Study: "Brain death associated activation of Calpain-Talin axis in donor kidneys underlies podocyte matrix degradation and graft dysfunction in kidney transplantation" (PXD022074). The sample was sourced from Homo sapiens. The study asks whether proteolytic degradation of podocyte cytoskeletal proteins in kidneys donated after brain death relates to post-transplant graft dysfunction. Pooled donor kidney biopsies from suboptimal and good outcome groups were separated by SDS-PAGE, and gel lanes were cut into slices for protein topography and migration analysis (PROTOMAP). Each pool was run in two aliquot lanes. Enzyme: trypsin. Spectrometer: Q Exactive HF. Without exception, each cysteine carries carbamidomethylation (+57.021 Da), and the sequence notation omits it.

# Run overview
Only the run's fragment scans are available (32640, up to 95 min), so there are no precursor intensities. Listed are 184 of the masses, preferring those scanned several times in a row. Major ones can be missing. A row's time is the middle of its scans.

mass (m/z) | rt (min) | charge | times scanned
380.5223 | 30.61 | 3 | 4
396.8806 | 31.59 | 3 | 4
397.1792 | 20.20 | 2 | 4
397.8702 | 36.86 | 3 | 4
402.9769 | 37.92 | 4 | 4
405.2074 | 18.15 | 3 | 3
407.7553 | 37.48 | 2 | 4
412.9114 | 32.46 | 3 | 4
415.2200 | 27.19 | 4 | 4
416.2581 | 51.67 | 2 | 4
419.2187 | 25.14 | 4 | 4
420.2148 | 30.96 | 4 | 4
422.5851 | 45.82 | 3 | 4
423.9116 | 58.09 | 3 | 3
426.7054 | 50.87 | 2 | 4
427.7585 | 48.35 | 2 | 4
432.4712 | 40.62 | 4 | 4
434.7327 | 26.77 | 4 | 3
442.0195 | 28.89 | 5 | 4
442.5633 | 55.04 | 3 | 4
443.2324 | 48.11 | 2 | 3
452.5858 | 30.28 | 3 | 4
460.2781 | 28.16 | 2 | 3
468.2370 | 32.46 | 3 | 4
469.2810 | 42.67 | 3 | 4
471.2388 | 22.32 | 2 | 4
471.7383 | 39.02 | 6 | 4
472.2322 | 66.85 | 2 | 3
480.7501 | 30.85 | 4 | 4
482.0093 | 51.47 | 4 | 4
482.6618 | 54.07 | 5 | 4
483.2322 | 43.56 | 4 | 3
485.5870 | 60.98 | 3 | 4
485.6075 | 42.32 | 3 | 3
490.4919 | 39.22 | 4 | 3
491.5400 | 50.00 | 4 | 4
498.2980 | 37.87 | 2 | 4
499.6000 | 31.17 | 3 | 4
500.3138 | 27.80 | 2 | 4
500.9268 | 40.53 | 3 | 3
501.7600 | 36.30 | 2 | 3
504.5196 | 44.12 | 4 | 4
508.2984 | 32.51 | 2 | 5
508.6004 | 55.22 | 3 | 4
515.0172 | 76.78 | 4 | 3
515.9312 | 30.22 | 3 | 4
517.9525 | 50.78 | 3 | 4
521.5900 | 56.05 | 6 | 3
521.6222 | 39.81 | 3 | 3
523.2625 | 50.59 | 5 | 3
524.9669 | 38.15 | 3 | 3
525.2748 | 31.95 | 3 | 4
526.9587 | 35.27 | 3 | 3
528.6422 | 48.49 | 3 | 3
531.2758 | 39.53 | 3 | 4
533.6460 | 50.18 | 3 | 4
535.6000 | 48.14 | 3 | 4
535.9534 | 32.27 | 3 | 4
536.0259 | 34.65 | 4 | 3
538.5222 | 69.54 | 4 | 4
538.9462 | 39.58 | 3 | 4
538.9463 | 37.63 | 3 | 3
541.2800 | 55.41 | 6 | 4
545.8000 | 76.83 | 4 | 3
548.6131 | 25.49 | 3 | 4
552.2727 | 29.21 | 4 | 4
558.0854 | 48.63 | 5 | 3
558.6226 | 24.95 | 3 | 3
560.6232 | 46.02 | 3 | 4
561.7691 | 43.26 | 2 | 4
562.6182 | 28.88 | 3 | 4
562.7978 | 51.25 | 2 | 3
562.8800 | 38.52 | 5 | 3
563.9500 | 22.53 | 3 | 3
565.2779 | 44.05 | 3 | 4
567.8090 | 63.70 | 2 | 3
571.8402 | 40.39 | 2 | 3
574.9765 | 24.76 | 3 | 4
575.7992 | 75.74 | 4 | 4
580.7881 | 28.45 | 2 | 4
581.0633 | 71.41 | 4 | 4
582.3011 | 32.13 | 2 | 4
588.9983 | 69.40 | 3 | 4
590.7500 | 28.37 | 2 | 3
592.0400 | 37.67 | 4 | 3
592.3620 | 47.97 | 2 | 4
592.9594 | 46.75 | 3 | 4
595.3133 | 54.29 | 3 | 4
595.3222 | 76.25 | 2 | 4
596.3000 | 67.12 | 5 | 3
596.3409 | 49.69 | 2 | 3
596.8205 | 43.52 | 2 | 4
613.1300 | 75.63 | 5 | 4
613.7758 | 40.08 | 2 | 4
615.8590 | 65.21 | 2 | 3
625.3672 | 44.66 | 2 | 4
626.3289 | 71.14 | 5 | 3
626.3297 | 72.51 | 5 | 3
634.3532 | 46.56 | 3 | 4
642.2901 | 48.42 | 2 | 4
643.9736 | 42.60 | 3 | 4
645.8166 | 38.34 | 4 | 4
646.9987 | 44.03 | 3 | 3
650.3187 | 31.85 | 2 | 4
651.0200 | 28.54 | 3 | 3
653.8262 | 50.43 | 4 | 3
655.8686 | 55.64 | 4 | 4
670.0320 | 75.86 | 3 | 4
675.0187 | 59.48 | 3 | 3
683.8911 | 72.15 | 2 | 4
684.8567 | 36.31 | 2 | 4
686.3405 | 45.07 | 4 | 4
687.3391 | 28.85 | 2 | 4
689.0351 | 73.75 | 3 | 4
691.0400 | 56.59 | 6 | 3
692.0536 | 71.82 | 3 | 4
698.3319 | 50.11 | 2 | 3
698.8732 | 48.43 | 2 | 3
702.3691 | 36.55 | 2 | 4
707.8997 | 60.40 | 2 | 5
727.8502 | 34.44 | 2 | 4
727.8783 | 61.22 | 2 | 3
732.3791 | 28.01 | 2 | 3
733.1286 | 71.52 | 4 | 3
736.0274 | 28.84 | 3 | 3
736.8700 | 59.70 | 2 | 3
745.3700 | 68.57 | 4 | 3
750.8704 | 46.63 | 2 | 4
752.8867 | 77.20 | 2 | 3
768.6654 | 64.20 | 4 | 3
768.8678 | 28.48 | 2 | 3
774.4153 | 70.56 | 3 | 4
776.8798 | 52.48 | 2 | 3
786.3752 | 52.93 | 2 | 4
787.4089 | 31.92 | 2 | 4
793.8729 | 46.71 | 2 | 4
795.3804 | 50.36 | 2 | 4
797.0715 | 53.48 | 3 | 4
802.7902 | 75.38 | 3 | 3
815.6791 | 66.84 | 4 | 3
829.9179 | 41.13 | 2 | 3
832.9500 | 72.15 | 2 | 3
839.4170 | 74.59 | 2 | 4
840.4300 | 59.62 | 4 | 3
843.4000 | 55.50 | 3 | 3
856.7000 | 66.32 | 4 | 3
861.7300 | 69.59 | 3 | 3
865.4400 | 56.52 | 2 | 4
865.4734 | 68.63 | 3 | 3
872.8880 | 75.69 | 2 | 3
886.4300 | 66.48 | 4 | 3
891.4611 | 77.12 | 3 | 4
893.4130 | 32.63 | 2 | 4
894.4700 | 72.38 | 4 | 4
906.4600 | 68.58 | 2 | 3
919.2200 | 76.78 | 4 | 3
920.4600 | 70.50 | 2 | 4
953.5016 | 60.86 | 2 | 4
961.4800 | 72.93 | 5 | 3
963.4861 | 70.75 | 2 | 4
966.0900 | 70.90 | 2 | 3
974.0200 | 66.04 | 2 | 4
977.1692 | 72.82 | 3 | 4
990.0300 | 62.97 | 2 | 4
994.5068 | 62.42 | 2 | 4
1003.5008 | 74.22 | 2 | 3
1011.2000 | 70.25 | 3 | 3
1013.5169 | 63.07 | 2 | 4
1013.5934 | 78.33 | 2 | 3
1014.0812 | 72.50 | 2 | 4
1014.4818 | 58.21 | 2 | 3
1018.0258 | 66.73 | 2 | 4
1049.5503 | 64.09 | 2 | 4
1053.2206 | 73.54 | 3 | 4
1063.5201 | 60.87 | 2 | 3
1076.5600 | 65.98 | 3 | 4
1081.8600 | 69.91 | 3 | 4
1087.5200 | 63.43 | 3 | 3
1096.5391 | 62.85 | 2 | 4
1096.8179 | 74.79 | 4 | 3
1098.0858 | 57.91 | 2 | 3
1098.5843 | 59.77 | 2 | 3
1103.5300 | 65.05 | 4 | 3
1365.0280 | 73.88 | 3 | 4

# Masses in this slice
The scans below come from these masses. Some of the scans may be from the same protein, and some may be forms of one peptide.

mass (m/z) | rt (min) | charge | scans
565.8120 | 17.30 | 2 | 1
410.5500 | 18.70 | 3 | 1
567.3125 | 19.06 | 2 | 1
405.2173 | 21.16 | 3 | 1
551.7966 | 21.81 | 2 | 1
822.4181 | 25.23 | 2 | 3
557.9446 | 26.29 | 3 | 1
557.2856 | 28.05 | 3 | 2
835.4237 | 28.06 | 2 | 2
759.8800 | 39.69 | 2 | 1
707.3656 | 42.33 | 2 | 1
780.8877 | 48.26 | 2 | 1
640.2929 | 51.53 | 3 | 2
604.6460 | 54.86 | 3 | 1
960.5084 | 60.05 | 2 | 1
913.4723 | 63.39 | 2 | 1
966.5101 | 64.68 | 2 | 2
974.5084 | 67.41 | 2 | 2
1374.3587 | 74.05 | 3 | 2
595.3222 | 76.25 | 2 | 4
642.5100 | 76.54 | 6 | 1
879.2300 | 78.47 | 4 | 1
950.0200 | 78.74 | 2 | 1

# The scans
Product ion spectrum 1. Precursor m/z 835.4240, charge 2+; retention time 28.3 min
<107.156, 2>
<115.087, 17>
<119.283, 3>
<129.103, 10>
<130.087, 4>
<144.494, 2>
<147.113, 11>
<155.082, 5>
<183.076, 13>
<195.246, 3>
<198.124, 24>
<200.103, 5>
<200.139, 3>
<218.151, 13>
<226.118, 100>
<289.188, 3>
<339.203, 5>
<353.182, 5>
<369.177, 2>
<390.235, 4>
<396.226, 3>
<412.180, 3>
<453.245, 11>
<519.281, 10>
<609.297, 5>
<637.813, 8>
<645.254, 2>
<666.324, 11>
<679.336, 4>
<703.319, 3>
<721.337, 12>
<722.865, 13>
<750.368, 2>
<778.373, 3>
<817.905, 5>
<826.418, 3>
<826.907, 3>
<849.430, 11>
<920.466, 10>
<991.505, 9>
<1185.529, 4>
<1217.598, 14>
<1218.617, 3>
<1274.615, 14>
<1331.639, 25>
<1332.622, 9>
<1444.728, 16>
Peak labels: 129.103 [y1-H2O] | 130.087 [y1-NH3] | 147.113 [y1] | 155.082 [int(GP)] | 198.124 [a2] | 200.139 [y2-H2O] | 218.151 [y2] | 226.118 [b2] | 289.188 [y3] | 339.203 [b3] | 369.177 [int(PEAA)] | 390.235 [y4] | 396.226 [b4] | 453.245 [b5] | 519.281 [y5] | 609.297 [y12++] | 637.813 [y13++] | 666.324 [y14++] | 679.336 [b7] | 703.319 [y7-H2O] | 721.337 [y7] | 722.865 [y15++] | 750.368 [b8] | 778.373 [y16-NH3++] | 826.418 [precursor-H2O++] | 826.907 [precursor-NH3++] | 849.430 [y8] | 920.466 [y9] | 991.505 [y10] | 1217.598 [y12] | 1274.615 [y13] | 1331.639 [y14] | 1444.728 [y15]
Possible peptides:
1) (+26.02)-AQLGGPEAAKSDETAAK	0.80
Source protein: Heat shock protein beta-1 (HSPB1, P04792), if the peptide is right

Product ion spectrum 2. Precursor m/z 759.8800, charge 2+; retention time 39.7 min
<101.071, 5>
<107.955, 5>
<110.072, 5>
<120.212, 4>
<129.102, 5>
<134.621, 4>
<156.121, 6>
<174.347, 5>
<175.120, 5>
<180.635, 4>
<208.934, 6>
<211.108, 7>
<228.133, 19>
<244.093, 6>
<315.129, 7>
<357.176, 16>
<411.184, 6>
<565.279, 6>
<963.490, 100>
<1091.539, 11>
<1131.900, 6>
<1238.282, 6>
Peak labels: 101.071 [Q immonium] | 175.120 [y1] | 211.108 [b2-NH3] | 228.133 [b2] | 244.093 [int(NE)] | 315.129 [int(NEA)] | 357.176 [b3] | 411.184 [b4-NH3] | 565.279 [y5] | 963.490 [y9] | 1091.539 [y10]
Possible peptides:
1) LNEAQPSTIATSMR	0.90
Source protein: Eukaryotic translation initiation factor 6 (EIF6, P56537)

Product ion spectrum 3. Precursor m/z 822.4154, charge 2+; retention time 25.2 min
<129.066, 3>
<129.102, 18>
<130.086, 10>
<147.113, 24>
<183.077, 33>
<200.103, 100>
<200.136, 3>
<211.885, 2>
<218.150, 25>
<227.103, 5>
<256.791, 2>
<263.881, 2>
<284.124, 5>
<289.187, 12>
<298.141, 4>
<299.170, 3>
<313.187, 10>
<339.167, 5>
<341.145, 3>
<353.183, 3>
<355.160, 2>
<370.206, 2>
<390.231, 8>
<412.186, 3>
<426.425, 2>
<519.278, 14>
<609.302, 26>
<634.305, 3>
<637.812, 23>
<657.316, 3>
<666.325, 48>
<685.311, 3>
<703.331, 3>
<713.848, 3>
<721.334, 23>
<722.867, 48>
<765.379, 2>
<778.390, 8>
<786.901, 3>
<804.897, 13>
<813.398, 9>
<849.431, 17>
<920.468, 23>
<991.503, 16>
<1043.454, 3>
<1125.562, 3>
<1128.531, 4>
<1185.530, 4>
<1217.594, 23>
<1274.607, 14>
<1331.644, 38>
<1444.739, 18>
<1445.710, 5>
Peak labels: 129.102 [y1-H2O] | 130.086 [y1-NH3] | 147.113 [y1] | 183.077 [b2-NH3] | 200.103 [b2] | 218.150 [y2] | 227.103 [int(PE)] | 284.124 [int(GPE)] | 289.187 [y3] | 298.141 [int(PEA)] | 299.170 [int(QLG)] | 313.187 [b3] | 341.145 [int(GGPE)] | 353.183 [b4-NH3] | 355.160 [int(GPEA)] | 370.206 [b4] | 390.231 [y4] | 519.278 [y5] | 609.302 [y12++] | 634.305 [y6] | 637.812 [y13++] | 657.316 [y14-H2O++] | 666.325 [y14++] | 703.331 [y7-H2O] | 713.848 [b15++] | 721.334 [y7] | 722.867 [y15++] | 778.390 [y16-NH3++] | 786.901 [y16++] | 849.431 [y8] | 920.468 [y9] | 991.503 [y10] | 1125.562 [b12] | 1217.594 [y12] | 1274.607 [y13] | 1331.644 [y14] | 1444.739 [y15]
Possible peptides:
1) AQLGGPEAAKSDETAAK	0.99
Source protein: Heat shock protein beta-1 (HSPB1, P04792)

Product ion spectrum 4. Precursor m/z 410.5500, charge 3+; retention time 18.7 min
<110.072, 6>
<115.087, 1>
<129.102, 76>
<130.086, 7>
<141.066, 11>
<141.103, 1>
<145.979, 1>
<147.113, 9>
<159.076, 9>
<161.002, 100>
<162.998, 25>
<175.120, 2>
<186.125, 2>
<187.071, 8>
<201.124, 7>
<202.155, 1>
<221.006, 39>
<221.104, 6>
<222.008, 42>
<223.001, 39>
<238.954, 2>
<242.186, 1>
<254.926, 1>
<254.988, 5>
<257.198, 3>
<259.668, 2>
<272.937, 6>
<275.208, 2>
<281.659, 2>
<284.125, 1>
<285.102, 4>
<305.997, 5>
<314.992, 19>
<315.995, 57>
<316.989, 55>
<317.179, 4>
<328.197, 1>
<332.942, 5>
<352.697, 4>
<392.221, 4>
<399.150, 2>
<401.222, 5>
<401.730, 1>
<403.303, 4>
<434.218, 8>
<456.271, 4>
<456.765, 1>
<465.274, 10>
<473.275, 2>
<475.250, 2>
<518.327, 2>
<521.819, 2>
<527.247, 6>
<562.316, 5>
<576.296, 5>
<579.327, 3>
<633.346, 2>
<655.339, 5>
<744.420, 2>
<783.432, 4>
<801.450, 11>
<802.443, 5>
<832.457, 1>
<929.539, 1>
Peak labels: 110.072 [H immonium] | 129.102 [y1-H2O] | 130.086 [y1-NH3] | 147.113 [y1] | 201.124 [y2-NH3] | 221.104 [b2-CH4SO] | 285.102 [b2] | 328.197 [y3-H2O] | 352.697 [y6++] | 473.275 [y9++] | 475.250 [y4] | 576.296 [y5] | 832.457 [y8]
Possible peptides:
1) M(+15.99)HLAGKTEQAK	0.90
Source protein: 28 kDa heat- and acid-stable phosphoprotein (PDAP1, Q13442)

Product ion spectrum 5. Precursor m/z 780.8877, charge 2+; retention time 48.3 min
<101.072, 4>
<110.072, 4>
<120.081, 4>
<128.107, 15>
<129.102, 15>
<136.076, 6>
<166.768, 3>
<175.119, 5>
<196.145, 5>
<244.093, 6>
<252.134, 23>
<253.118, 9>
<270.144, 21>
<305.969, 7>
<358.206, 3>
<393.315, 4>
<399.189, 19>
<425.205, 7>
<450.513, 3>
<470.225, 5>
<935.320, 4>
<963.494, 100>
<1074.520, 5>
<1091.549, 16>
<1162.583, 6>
Peak labels: 101.072 [Q immonium] | 128.107 [a1] | 175.119 [y1] | 244.093 [int(NE)] | 252.134 [b2-H2O] | 253.118 [b2-NH3] | 270.144 [b2] | 399.189 [b3] | 425.205 [y8-NH3++] | 470.225 [b4] | 963.494 [y9] | 1074.520 [y10-NH3] | 1091.549 [y10] | 1162.583 [y11]
Possible peptides:
1) (+42.01)-LNEAQPSTIATSMR	0.35
Source protein: Eukaryotic translation initiation factor 6 (EIF6, P56537), if the peptide is right

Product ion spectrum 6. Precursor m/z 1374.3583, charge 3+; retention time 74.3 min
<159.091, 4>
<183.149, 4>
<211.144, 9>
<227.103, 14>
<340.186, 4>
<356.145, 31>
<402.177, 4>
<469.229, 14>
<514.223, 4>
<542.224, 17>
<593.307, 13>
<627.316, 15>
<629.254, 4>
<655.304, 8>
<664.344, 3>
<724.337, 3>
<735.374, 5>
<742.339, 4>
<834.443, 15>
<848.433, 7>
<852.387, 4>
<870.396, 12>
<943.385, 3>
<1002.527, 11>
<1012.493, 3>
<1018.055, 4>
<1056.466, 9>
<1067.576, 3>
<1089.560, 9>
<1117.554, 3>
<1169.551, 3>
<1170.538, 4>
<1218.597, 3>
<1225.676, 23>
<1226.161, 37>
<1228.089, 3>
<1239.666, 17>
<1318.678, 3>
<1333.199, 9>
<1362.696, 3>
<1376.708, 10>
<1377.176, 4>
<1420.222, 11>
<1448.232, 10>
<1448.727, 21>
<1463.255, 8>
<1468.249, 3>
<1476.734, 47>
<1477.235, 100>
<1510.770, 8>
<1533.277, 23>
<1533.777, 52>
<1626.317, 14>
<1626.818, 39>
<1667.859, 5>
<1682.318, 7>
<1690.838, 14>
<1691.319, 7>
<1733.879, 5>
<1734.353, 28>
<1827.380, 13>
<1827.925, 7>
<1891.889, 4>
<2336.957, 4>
Peak labels: 159.091 [W immonium] | 183.149 [a2] | 211.144 [b2] | 340.186 [b3] | 356.145 [int(PEE)] | 402.177 [int(WSQ)] | 469.229 [b4] | 542.224 [int(PEEW)] | 593.307 [y5] | 629.254 [int(PEEWS)] | 655.304 [b5] | 664.344 [y6] | 724.337 [b6-H2O] | 735.374 [y7] | 742.339 [b6] | 834.443 [y8] | 852.387 [b7-H2O] | 870.396 [b7] | 1002.527 [y10] | 1056.466 [b8] | 1089.560 [y11] | 1169.551 [b9] | 1218.597 [y12] | 1225.676 [y24++] | 1318.678 [y25++] | 1448.232 [y28++] | 1448.727 [y28++ iso1] | 1468.249 [y29-NH3++] | 1476.734 [y29++] | 1477.235 [y29++ iso1] | 1533.277 [y30++] | 1533.777 [y30++ iso1] | 1626.317 [y31++] | 1626.818 [y31++ iso1] | 1667.859 [y17] | 1733.879 [y33++]
Possible peptides:
1) LPEEWSQWLGGS(+27.99)SWPGYVRPLPPAAIESPAVAAPAYSR	0.40
2) LPEEWSQWLGGSS(+27.99)WPGYVRPLPPAAIESPAVAAPAYSR	0.40
Source protein: Heat shock protein beta-1 (HSPB1, P04792), if the peptide is right

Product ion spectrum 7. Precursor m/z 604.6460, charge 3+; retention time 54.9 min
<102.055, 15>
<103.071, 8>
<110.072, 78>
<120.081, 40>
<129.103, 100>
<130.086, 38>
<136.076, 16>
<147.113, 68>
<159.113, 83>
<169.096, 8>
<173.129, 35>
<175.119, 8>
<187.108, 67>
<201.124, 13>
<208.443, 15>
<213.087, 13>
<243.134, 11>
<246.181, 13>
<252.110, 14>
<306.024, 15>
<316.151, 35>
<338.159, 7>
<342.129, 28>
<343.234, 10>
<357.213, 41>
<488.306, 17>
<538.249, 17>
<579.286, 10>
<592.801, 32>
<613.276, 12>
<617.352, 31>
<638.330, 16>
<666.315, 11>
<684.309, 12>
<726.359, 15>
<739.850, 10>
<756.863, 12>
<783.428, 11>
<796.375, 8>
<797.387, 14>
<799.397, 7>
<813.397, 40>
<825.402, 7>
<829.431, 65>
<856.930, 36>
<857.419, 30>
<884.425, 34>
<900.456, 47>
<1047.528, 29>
Peak labels: 102.055 [E immonium] | 110.072 [H immonium] | 120.081 [F immonium] | 129.103 [y1-H2O] | 130.086 [y1-NH3] | 147.113 [y1] | 159.113 [a2] | 169.096 [b2-H2O] | 173.129 [int(SL-CO)] | 187.108 [b2] | 201.124 [int(SL)] | 213.087 [int(PD)] | 243.134 [int(EL)] | 246.181 [y2] | 252.110 [int(NH)] | 316.151 [int(SLD)] | 342.129 [int(PDE)] | 357.213 [y3-H2O] | 488.306 [y4] | 592.801 [y10++] | 617.352 [y5] | 756.863 [y13++] | 829.431 [y7] | 856.930 [y15++] | 900.456 [y8] | 1047.528 [y9]
Possible peptides:
1) VSLDVNHFAPDELT(+27.99)VK	0.90
Source protein: Heat shock protein beta-1 (HSPB1, P04792)

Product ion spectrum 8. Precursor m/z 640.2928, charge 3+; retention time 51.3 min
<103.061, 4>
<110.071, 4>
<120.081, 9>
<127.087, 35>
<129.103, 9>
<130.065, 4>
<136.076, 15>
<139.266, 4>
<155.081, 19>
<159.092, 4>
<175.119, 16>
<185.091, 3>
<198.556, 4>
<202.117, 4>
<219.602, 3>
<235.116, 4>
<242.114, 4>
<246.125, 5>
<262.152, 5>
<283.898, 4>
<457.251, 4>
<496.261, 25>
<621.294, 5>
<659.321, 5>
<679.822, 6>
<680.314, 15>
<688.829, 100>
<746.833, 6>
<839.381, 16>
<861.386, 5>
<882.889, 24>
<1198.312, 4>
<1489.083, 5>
Peak labels: 110.071 [H immonium] | 120.081 [F immonium] | 127.087 [a2] | 136.076 [Y immonium] | 155.081 [b2] | 159.092 [W immonium] | 175.119 [y1] | 185.091 [int(PS)] | 235.116 [int(PH)] | 242.114 [b3] | 262.152 [y2] | 496.261 [y4] | 659.321 [y5] | 679.822 [y10-H2O++] | 680.314 [y10-NH3++] | 688.829 [y10++] | 839.381 [y12++] | 861.386 [y6] | 882.889 [y13++]
Possible peptides:
1) GPSWDPFRDW(+15.99)YPHSR	0.75
Source protein: Heat shock protein beta-1 (HSPB1, P04792), if the peptide is right

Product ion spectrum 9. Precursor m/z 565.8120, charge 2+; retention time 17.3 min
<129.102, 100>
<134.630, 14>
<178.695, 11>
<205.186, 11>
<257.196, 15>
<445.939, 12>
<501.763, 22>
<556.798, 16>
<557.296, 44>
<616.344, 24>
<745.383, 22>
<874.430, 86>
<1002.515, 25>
Peak labels: 257.196 [b2] | 501.763 [y8++] | 556.798 [precursor-H2O++] | 557.296 [precursor-NH3++] | 616.344 [y5] | 745.383 [y6] | 874.430 [y7] | 1002.515 [y8]
Possible peptides:
1) KKEESEKPR	0.99
Source protein: Chromobox protein homolog 1 (CBX1, P83916)

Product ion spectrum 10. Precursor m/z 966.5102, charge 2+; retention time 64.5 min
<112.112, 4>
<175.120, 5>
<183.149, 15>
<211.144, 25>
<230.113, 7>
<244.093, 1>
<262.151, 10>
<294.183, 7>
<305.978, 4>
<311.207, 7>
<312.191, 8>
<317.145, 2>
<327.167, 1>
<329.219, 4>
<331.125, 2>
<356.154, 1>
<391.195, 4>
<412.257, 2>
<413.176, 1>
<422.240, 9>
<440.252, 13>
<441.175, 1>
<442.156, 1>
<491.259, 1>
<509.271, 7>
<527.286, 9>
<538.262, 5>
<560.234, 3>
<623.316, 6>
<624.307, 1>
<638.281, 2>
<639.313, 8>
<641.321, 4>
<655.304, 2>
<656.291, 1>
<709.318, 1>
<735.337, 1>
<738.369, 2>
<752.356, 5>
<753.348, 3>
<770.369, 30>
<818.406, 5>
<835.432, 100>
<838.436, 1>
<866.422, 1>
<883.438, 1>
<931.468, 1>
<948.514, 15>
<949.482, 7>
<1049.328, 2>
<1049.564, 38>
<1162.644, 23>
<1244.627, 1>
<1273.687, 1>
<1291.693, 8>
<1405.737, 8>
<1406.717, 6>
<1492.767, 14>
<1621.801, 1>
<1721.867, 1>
Peak labels: 112.112 [a1] | 175.120 [y1] | 183.149 [a2] | 211.144 [b2] | 230.113 [int(TQ)] | 244.093 [int(NE)] | 262.151 [y2] | 294.183 [b3-H2O] | 312.191 [b3] | 317.145 [int(TQS)] | 331.125 [int(SNE)] | 391.195 [y3] | 412.257 [a4] | 422.240 [b4-H2O] | 440.252 [b4] | 509.271 [b5-H2O] | 527.286 [b5] | 538.262 [y4] | 623.316 [b6-H2O] | 624.307 [b6-NH3] | 639.313 [y5] | 641.321 [b6] | 738.369 [y6] | 752.356 [b7-H2O] | 753.348 [b7-NH3] | 770.369 [b7] | 818.406 [y7-NH3] | 835.432 [y7] | 866.422 [b8-NH3] | 883.438 [b8] | 948.514 [y8] | 1049.564 [y9] | 1162.644 [y10] | 1273.687 [y11-H2O] | 1291.693 [y11] | 1405.737 [y12] | 1492.767 [y13] | 1721.867 [y15]
Possible peptides:
1) (+26.02)-LATQSNEITIPVTFESR	0.80
Source protein: Heat shock protein beta-1 (HSPB1, P04792), if the peptide is right

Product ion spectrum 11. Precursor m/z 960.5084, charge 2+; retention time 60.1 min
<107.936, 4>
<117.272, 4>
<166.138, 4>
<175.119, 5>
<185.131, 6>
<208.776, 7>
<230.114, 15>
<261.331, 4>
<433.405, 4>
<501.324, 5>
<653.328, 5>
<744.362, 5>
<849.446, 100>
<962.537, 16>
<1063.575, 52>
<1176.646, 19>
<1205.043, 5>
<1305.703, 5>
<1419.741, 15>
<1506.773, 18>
Peak labels: 175.119 [y1] | 185.131 [b2] | 230.114 [int(TQ)] | 653.328 [y5] | 744.362 [b7] | 849.446 [y7] | 962.537 [y8] | 1063.575 [y9] | 1176.646 [y10] | 1305.703 [y11] | 1419.741 [y12] | 1506.773 [y13]
Possible peptides:
1) LATQSNEITIPVTFE(+14.02)SR	0.85
Source protein: Heat shock protein beta-1 (HSPB1, P04792)

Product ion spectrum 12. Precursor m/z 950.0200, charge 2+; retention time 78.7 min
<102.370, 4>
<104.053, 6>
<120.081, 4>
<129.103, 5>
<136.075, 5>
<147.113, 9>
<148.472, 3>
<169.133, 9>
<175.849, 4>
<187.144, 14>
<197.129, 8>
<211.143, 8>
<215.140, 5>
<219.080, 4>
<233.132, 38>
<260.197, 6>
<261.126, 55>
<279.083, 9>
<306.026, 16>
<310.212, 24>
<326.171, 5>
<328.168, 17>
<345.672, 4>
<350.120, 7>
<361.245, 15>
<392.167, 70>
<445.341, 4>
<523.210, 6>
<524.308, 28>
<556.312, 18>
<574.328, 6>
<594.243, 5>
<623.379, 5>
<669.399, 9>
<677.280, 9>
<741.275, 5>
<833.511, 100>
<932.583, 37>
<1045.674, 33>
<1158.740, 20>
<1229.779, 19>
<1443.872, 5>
Peak labels: 104.053 [M immonium] | 129.103 [y1-H2O] | 136.075 [Y immonium] | 147.113 [y1] | 187.144 [int(TI-CO)] | 197.129 [b2-CH4SO] | 211.143 [int(PL)] | 215.140 [int(TI)] | 219.080 [int(M(+15.99)A)] | 233.132 [a2] | 260.197 [y2] | 261.126 [b2] | 279.083 [int(MM(+15.99))] | 310.212 [int(LVP)] | 328.168 [b3-CH4SO] | 350.120 [int(MM(+15.99)A)] | 361.245 [y3] | 392.167 [b3] | 523.210 [b4] | 524.308 [y4] | 574.328 [int(PLVYT)] | 623.379 [y5] | 677.280 [b6-CH4SO] | 741.275 [b6] | 833.511 [y7] | 932.583 [y8] | 1045.674 [y9] | 1158.740 [y10] | 1229.779 [y11] | 1443.872 [y13-CH4SO]
Possible peptides:
1) M(+15.99)LMMM(+15.99)ALLVPLVYTIK	0.95
Source protein: Cytochrome c1, heme protein, mitochondrial (CYC1, P08574)

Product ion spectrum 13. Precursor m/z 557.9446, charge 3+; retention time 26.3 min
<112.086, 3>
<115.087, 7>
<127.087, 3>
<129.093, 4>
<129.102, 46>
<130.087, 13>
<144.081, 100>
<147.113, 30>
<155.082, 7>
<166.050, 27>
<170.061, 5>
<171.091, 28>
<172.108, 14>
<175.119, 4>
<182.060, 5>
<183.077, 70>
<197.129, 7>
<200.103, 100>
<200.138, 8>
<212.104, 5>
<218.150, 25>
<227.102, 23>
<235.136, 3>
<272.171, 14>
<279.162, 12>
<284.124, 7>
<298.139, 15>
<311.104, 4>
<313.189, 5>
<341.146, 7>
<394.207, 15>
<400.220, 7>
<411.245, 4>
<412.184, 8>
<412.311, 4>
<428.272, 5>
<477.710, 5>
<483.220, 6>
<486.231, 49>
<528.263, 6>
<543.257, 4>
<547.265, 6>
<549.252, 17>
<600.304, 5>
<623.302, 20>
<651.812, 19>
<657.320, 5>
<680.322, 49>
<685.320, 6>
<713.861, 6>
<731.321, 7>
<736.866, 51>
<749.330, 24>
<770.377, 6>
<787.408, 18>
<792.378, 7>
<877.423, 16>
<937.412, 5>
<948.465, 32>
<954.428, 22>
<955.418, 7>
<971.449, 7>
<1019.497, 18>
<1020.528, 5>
Compared with scan 3, this peptide measures about 28.00 Da heavier. Shared peaks include that scan's b2, b3, y1 and y2. Shifted by that mass, divided by the ion's charge: scan 3's y7 to 749.330, y8 to 877.423, y9 to 948.465, y10 to 1019.497, y12++ to 623.302.
Peak labels: 127.087 [int(GP-CO)] | 129.102 [y1-H2O] | 130.087 [y1-NH3] | 147.113 [y1] | 155.082 [int(GP)] | 172.108 [a2] | 183.077 [b2-NH3] | 200.103 [b2] | 200.138 [y2-H2O] | 212.104 [int(GGP)] | 218.150 [y2] | 227.102 [int(PE)] | 284.124 [int(GPE)] | 298.139 [int(PEA)] | 313.189 [b3] | 341.146 [int(GGPE)] | 400.220 [y4-H2O] | 623.302 [y12++] | 651.812 [y13++] | 680.322 [y14++] | 731.321 [y7-H2O] | 736.866 [y15++] | 749.330 [y7] | 792.378 [y16-NH3++] | 877.423 [y8] | 948.465 [y9] | 1019.497 [y10]
Possible peptides:
1) AQLGGPEAAKSDET(+27.99)AAK	0.80
2) AQLGGPEAAKS(+27.99)DETAAK	0.05
Source protein: Heat shock protein beta-1 (HSPB1, P04792)

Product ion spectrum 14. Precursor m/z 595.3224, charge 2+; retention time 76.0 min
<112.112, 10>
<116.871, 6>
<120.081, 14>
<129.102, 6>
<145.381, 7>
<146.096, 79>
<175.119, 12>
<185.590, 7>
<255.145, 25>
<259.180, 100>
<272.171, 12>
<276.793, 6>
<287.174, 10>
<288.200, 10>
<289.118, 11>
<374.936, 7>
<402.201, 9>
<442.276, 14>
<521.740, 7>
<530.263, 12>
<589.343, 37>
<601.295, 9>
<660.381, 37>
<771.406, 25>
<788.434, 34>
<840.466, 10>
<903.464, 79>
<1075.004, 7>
Peak labels: 112.112 [a1] | 120.081 [F immonium] | 175.119 [y1] | 255.145 [y2-NH3] | 259.180 [a2] | 272.171 [y2] | 287.174 [b2] | 402.201 [b3] | 442.276 [y4] | 530.263 [b4] | 589.343 [y5] | 601.295 [b5] | 660.381 [y6] | 771.406 [y7-NH3] | 788.434 [y7] | 903.464 [y8]
Possible peptides:
1) (+26.02)-LFDQAFGLPR	0.90
Source protein: Heat shock protein beta-1 (HSPB1, P04792)

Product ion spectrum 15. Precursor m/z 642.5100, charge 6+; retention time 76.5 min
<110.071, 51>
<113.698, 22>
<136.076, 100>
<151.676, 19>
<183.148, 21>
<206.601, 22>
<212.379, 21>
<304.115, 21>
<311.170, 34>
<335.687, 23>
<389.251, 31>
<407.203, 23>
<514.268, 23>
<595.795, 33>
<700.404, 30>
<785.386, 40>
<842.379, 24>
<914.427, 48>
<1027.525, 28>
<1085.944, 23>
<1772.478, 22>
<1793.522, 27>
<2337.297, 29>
Peak labels: 110.071 [H immonium] | 136.076 [Y immonium] | 335.687 [y6++] | 389.251 [y3] | 514.268 [y9++] | 595.795 [y10++] | 700.404 [b14-H2O++] | 785.386 [y7] | 914.427 [y8] | 1027.525 [y9]
Possible peptides:
1) QGGLGPIRIPLLSDLTHQISKDYGVYLEDSGHTLR selected as M+1	0.40
2) Q(+0.98)GGLGPIRIPLLSDLTHQISKDYGVYLEDSGHTLR	0.15
Source protein: Peroxiredoxin-4 (PRDX4, Q13162), if the peptide is right

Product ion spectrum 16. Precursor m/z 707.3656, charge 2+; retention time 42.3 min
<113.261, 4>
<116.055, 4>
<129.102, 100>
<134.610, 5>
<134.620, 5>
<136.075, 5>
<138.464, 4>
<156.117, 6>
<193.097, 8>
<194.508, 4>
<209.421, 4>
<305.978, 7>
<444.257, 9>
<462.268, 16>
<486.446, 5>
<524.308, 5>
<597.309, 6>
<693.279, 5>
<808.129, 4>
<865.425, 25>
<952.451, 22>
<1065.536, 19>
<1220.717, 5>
Peak labels: 129.102 [y1-H2O] | 136.075 [Y immonium] | 193.097 [a2] | 444.257 [b4-H2O] | 462.268 [b4] | 524.308 [y4] | 597.309 [y10++] | 865.425 [y7] | 952.451 [y8] | 1065.536 [y9]
Possible peptides:
1) GYKLSPEDYTLK	0.90
Source protein: Cathepsin D (CTSD, P07339)

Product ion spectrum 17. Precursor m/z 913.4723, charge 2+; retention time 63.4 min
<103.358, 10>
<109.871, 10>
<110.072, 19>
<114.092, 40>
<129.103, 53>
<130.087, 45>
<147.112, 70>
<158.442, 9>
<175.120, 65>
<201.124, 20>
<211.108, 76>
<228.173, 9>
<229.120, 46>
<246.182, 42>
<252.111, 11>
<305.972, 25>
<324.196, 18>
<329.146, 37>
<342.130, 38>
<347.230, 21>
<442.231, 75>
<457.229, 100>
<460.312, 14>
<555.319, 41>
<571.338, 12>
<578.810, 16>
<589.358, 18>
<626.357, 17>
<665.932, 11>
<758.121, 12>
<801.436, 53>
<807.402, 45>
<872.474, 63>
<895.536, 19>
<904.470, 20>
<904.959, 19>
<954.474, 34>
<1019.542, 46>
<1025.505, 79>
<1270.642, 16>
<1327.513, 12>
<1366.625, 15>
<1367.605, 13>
Peak labels: 110.072 [H immonium] | 114.092 [a1] | 129.103 [y1-H2O] | 130.087 [y1-NH3] | 147.112 [y1] | 201.124 [a2] | 211.108 [b2-H2O] | 228.173 [y2-H2O] | 229.120 [b2] | 246.182 [y2] | 252.111 [int(NH)] | 324.196 [b3-H2O] | 329.146 [int(DVN)] | 342.130 [int(PDE)] | 347.230 [y3] | 442.231 [int(LDVN)] | 457.229 [b4] | 460.312 [y4] | 571.338 [y5-H2O] | 578.810 [y10++] | 589.358 [y5] | 801.436 [y7] | 807.402 [b7] | 872.474 [y8] | 904.470 [precursor-H2O++] | 904.959 [precursor-NH3++] | 954.474 [b8] | 1019.542 [y9] | 1025.505 [b9] | 1270.642 [y11] | 1366.625 [b12]
Possible peptides:
1) (+42.01)-VSLDVNHFAPDELTVK	0.85
Source protein: Heat shock protein beta-1 (HSPB1, P04792)

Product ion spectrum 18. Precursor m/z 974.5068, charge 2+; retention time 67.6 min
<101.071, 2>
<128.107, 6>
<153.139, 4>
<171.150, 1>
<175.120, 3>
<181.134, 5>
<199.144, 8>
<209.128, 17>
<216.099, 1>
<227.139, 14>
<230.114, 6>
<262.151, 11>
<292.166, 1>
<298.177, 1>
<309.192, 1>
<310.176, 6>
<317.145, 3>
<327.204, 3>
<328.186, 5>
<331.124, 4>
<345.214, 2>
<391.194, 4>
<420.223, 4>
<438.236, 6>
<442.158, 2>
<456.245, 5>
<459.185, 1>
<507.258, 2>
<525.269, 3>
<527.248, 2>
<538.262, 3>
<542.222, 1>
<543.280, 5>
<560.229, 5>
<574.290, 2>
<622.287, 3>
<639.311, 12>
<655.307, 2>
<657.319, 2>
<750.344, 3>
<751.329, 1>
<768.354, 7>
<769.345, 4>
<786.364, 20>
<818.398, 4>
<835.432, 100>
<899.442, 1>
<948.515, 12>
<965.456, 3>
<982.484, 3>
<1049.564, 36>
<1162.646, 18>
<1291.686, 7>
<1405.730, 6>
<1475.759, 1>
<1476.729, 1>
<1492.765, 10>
Peak labels: 101.071 [Q immonium] | 128.107 [a1] | 175.120 [y1] | 199.144 [a2] | 209.128 [b2-H2O] | 216.099 [int(QS)] | 227.139 [b2] | 230.114 [int(TQ)] | 262.151 [y2] | 298.177 [int(PVT)] | 310.176 [b3-H2O] | 317.145 [int(TQS)] | 328.186 [b3] | 331.124 [int(SNE)] | 391.194 [y3] | 438.236 [b4-H2O] | 456.245 [b4] | 459.185 [int(QSNE)] | 525.269 [b5-H2O] | 538.262 [y4] | 543.280 [b5] | 574.290 [int(PVTFE)] | 622.287 [y5-NH3] | 639.311 [y5] | 657.319 [b6] | 768.354 [b7-H2O] | 786.364 [b7] | 818.398 [y7-NH3] | 835.432 [y7] | 899.442 [b8] | 948.515 [y8] | 982.484 [b9-H2O] | 1049.564 [y9] | 1162.646 [y10] | 1291.686 [y11] | 1405.730 [y12] | 1492.765 [y13]
Possible peptides:
1) (+42.01)-LATQSNEITIPVTFESR	0.80
Source protein: Heat shock protein beta-1 (HSPB1, P04792), if the peptide is right

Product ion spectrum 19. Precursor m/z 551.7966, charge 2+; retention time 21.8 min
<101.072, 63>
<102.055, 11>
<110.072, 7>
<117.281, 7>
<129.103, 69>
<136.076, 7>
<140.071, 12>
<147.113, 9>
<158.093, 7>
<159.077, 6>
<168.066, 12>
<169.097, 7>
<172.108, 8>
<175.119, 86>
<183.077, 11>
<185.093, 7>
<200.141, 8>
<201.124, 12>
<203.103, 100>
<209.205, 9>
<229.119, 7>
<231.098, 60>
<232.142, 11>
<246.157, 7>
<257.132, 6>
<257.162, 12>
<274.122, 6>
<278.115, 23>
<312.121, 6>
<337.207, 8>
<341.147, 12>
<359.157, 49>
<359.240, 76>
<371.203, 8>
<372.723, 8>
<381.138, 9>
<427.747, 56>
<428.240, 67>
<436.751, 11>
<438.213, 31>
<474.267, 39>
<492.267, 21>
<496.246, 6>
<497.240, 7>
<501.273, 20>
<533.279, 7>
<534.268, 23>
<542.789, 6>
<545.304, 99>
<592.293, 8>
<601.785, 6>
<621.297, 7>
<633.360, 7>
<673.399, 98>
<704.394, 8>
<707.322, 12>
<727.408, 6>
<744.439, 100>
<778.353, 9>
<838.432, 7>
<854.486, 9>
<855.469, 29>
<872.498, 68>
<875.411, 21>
Peak labels: 101.072 [Q immonium] | 102.055 [E immonium] | 158.093 [y1-NH3] | 175.119 [y1] | 200.141 [int(AK)] | 201.124 [int(DL-CO)] | 203.103 [a2] | 229.119 [int(DL)] | 231.098 [b2] | 246.157 [y2] | 337.207 [y6++] | 341.147 [b3-H2O] | 359.157 [b3] | 359.240 [y3] | 372.723 [y7++] | 427.747 [y8-H2O++] | 428.240 [y8-NH3++] | 436.751 [y8++] | 474.267 [y4] | 492.267 [y9-H2O++] | 501.273 [y9++] | 542.789 [precursor-H2O++] | 545.304 [y5] | 673.399 [y6] | 727.408 [y7-NH3] | 744.439 [y7] | 854.486 [y8-H2O] | 855.469 [y8-NH3] | 872.498 [y8]
Possible peptides:
1) TEQAKADLAR	0.99
Source protein: 28 kDa heat- and acid-stable phosphoprotein (PDAP1, Q13442)

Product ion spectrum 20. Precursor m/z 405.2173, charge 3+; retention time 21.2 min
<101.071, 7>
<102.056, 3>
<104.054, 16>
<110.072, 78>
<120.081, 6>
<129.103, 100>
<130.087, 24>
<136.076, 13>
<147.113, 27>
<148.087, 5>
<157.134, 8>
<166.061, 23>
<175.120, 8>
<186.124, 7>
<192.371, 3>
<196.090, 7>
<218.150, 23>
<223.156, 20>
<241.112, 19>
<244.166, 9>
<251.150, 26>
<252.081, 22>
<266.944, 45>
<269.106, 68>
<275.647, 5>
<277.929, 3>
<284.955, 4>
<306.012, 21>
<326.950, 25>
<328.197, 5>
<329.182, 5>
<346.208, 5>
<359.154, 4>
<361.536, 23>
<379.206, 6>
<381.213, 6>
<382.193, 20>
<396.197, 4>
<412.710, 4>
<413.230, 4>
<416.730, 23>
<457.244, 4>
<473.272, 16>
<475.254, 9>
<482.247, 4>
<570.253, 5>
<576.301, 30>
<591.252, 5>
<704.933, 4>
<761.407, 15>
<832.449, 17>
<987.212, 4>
Compared with scan 4, the neutral mass is about 16.00 Da lighter. Shared peaks include that scan's y1, y4, y5, y8 and y9++. Shifted by that mass: that scan's b2 to 269.106.
Peak labels: 101.071 [Q immonium] | 102.056 [E immonium] | 104.054 [M immonium] | 110.072 [H immonium] | 129.103 [y1-H2O] | 130.087 [y1-NH3] | 147.113 [y1] | 186.124 [int(GK)] | 218.150 [y2] | 223.156 [int(HL-CO)] | 241.112 [a2] | 251.150 [int(HL)] | 269.106 [b2] | 328.197 [y3-H2O] | 329.182 [y3-NH3] | 346.208 [y3] | 359.154 [int(TEQ)] | 361.536 [y10+++] | 379.206 [int(HLAG)] | 381.213 [y7++] | 382.193 [b3] | 416.730 [y8++] | 457.244 [y4-H2O] | 473.272 [y9++] | 475.254 [y4] | 576.301 [y5] | 761.407 [y7] | 832.449 [y8]
Possible peptides:
1) MHLAGKTEQAK	0.99
Source protein: 28 kDa heat- and acid-stable phosphoprotein (PDAP1, Q13442)

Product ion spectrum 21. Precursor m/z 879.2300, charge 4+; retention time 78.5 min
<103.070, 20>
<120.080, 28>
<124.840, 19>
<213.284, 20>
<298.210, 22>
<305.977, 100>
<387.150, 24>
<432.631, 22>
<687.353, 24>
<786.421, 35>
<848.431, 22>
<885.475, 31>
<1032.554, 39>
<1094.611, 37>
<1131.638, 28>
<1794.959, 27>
Peak labels: 120.080 [F immonium] | 387.150 [int(PSSD)] | 687.353 [y7] | 786.421 [y8] | 1032.554 [y10] | 1131.638 [y11]
Possible peptides:
1) VGTSFSIPVVSDVRELVPSSDPIVFVVGAFAHGK selected as M+1	0.60
Source protein: Ribosomal RNA small subunit methyltransferase NEP1 (EMG1, Q92979), if the peptide is right

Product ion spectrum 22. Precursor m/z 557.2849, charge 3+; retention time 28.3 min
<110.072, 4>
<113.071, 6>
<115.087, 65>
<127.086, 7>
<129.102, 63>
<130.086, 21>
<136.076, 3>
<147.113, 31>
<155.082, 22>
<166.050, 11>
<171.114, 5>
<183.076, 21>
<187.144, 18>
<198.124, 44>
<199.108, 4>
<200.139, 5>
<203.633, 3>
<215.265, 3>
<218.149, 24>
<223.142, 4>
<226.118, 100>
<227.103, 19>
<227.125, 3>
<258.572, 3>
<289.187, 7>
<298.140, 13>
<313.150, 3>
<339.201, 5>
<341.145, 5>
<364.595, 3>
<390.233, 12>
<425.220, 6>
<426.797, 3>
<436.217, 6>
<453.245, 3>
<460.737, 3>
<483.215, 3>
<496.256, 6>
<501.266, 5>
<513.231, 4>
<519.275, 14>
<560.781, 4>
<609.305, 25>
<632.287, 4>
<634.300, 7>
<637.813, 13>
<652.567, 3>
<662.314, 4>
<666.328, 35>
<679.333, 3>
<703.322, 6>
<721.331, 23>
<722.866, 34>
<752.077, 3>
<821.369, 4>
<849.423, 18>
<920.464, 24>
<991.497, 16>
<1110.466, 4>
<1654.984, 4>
Against scan 3, the neutral mass is about 26.02 Da heavier. The peaks in common include that scan's y7, y8, y9, y10, y12++, y13++, y14++ and y15++. Moved by the same mass: scan 3's b2 to 226.118, b3 to 339.201.
Peak labels: 127.086 [int(GP-CO)] | 129.102 [y1-H2O] | 130.086 [y1-NH3] | 147.113 [y1] | 155.082 [int(GP)] | 171.114 [int(LG)] | 198.124 [a2] | 199.108 [int(PE-CO)] | 200.139 [y2-H2O] | 218.149 [y2] | 226.118 [b2] | 227.103 [int(PE)] | 289.187 [y3] | 298.140 [int(PEA)] | 339.201 [b3] | 341.145 [int(GGPE)] | 390.233 [y4] | 425.220 [y8++] | 436.217 [b5-NH3] | 453.245 [b5] | 460.737 [y9++] | 496.256 [y10++] | 501.266 [y5-H2O] | 519.275 [y5] | 560.781 [y11++] | 609.305 [y12++] | 632.287 [b13-NH3++] | 634.300 [y6] | 637.813 [y13++] | 662.314 [b7-NH3] | 666.328 [y14++] | 679.333 [b7] | 703.322 [y7-H2O] | 721.331 [y7] | 722.866 [y15++] | 849.423 [y8] | 920.464 [y9] | 991.497 [y10]
Possible peptides:
1) (+26.02)-AQLGGPEAAKSDETAAK	0.85
Source protein: Heat shock protein beta-1 (HSPB1, P04792)

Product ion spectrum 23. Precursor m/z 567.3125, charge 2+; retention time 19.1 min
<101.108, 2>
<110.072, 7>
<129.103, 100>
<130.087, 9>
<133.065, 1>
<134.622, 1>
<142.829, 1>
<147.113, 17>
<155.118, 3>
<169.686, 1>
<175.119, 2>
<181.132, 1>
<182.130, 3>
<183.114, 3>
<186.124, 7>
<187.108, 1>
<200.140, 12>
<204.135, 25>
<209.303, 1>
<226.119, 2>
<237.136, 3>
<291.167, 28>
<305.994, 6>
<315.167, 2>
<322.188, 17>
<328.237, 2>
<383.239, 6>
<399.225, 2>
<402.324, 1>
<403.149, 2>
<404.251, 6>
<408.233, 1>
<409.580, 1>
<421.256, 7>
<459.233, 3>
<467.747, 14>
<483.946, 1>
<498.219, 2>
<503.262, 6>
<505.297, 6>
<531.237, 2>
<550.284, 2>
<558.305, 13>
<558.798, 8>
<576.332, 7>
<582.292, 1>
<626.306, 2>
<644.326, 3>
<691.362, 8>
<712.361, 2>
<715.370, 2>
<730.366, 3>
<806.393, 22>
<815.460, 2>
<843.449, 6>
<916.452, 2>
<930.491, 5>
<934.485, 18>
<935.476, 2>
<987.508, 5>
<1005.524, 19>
Peak labels: 101.108 [a1] | 129.103 [y1-H2O] | 130.087 [y1-NH3] | 147.113 [y1] | 182.130 [b2-H2O] | 183.114 [b2-NH3] | 186.124 [y2-H2O] | 187.108 [y2-NH3] | 200.140 [b2] | 204.135 [y2] | 291.167 [y3] | 315.167 [b6++] | 328.237 [b3] | 403.149 [int(DDAT)] | 404.251 [y4] | 459.233 [y9-NH3++] | 467.747 [y9++] | 503.262 [y10++] | 505.297 [y5] | 558.305 [precursor-H2O++] | 558.798 [precursor-NH3++] | 576.332 [y6] | 691.362 [y7] | 712.361 [b7-H2O] | 730.366 [b7] | 806.393 [y8] | 815.460 [a8] | 843.449 [b8] | 930.491 [b9] | 934.485 [y9] | 987.508 [b10] | 1005.524 [y10]
Possible peptides:
1) KAKDDATLSGK	0.99
Source protein: 28 kDa heat- and acid-stable phosphoprotein (PDAP1, Q13442)

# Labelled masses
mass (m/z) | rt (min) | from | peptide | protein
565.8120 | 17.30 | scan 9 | KKEESEKPR | CBX1
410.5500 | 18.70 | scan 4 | M(+15.99)HLAGKTEQAK | PDAP1
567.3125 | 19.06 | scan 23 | KAKDDATLSGK | PDAP1
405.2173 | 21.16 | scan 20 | MHLAGKTEQAK | PDAP1
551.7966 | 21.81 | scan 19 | TEQAKADLAR | PDAP1
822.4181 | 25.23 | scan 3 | AQLGGPEAAKSDETAAK | HSPB1
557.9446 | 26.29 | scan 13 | AQLGGPEAAKSDET(+27.99)AAK (site uncertain) | HSPB1
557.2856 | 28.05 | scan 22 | (+26.02)-AQLGGPEAAKSDETAAK | HSPB1
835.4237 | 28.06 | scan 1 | (+26.02)-AQLGGPEAAKSDETAAK (uncertain) | HSPB1, if the peptide is right
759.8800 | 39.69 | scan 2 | LNEAQPSTIATSMR | EIF6
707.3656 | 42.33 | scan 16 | GYKLSPEDYTLK | CTSD
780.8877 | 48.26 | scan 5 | (+42.01)-LNEAQPSTIATSMR (only a guess) | EIF6, if the peptide is right
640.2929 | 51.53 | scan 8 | GPSWDPFRDW(+15.99)YPHSR (uncertain) | HSPB1, if the peptide is right
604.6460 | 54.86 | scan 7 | VSLDVNHFAPDELT(+27.99)VK | HSPB1
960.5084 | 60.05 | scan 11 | LATQSNEITIPVTFE(+14.02)SR | HSPB1
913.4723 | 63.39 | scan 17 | (+42.01)-VSLDVNHFAPDELTVK | HSPB1
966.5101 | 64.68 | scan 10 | (+26.02)-LATQSNEITIPVTFESR (uncertain) | HSPB1, if the peptide is right
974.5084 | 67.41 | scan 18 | (+42.01)-LATQSNEITIPVTFESR (uncertain) | HSPB1, if the peptide is right
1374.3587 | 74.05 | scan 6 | LPEEWSQWLGGS(+27.99)SWPGYVRPLPPAAIESPAVAAPAYSR (only a guess) | HSPB1, if the peptide is right
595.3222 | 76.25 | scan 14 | (+26.02)-LFDQAFGLPR | HSPB1
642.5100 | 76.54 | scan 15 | QGGLGPIRIPLLSDLTHQISKDYGVYLEDSGHTLR selected as M+1 (only a guess) | PRDX4, if the peptide is right
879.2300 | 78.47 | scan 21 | VGTSFSIPVVSDVRELVPSSDPIVFVVGAFAHGK selected as M+1 (uncertain) | EMG1, if the peptide is right
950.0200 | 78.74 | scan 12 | M(+15.99)LMMM(+15.99)ALLVPLVYTIK | CYC1

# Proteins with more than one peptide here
- Scans 3, 7, 11, 13, 14, 17 and 22: 4 peptides of Heat shock protein beta-1 (HSPB1, P04792). These scans cover residues 28-37, 97-112 and 172-205 of its 205 residues. Scans 1, 6, 8, 10 and 18 may belong here too.
- Scans 4, 19, 20 and 23: 3 peptides of 28 kDa heat- and acid-stable phosphoprotein (PDAP1, Q13442). These scans cover residues 127-142 and 162-172 of its 181 residues.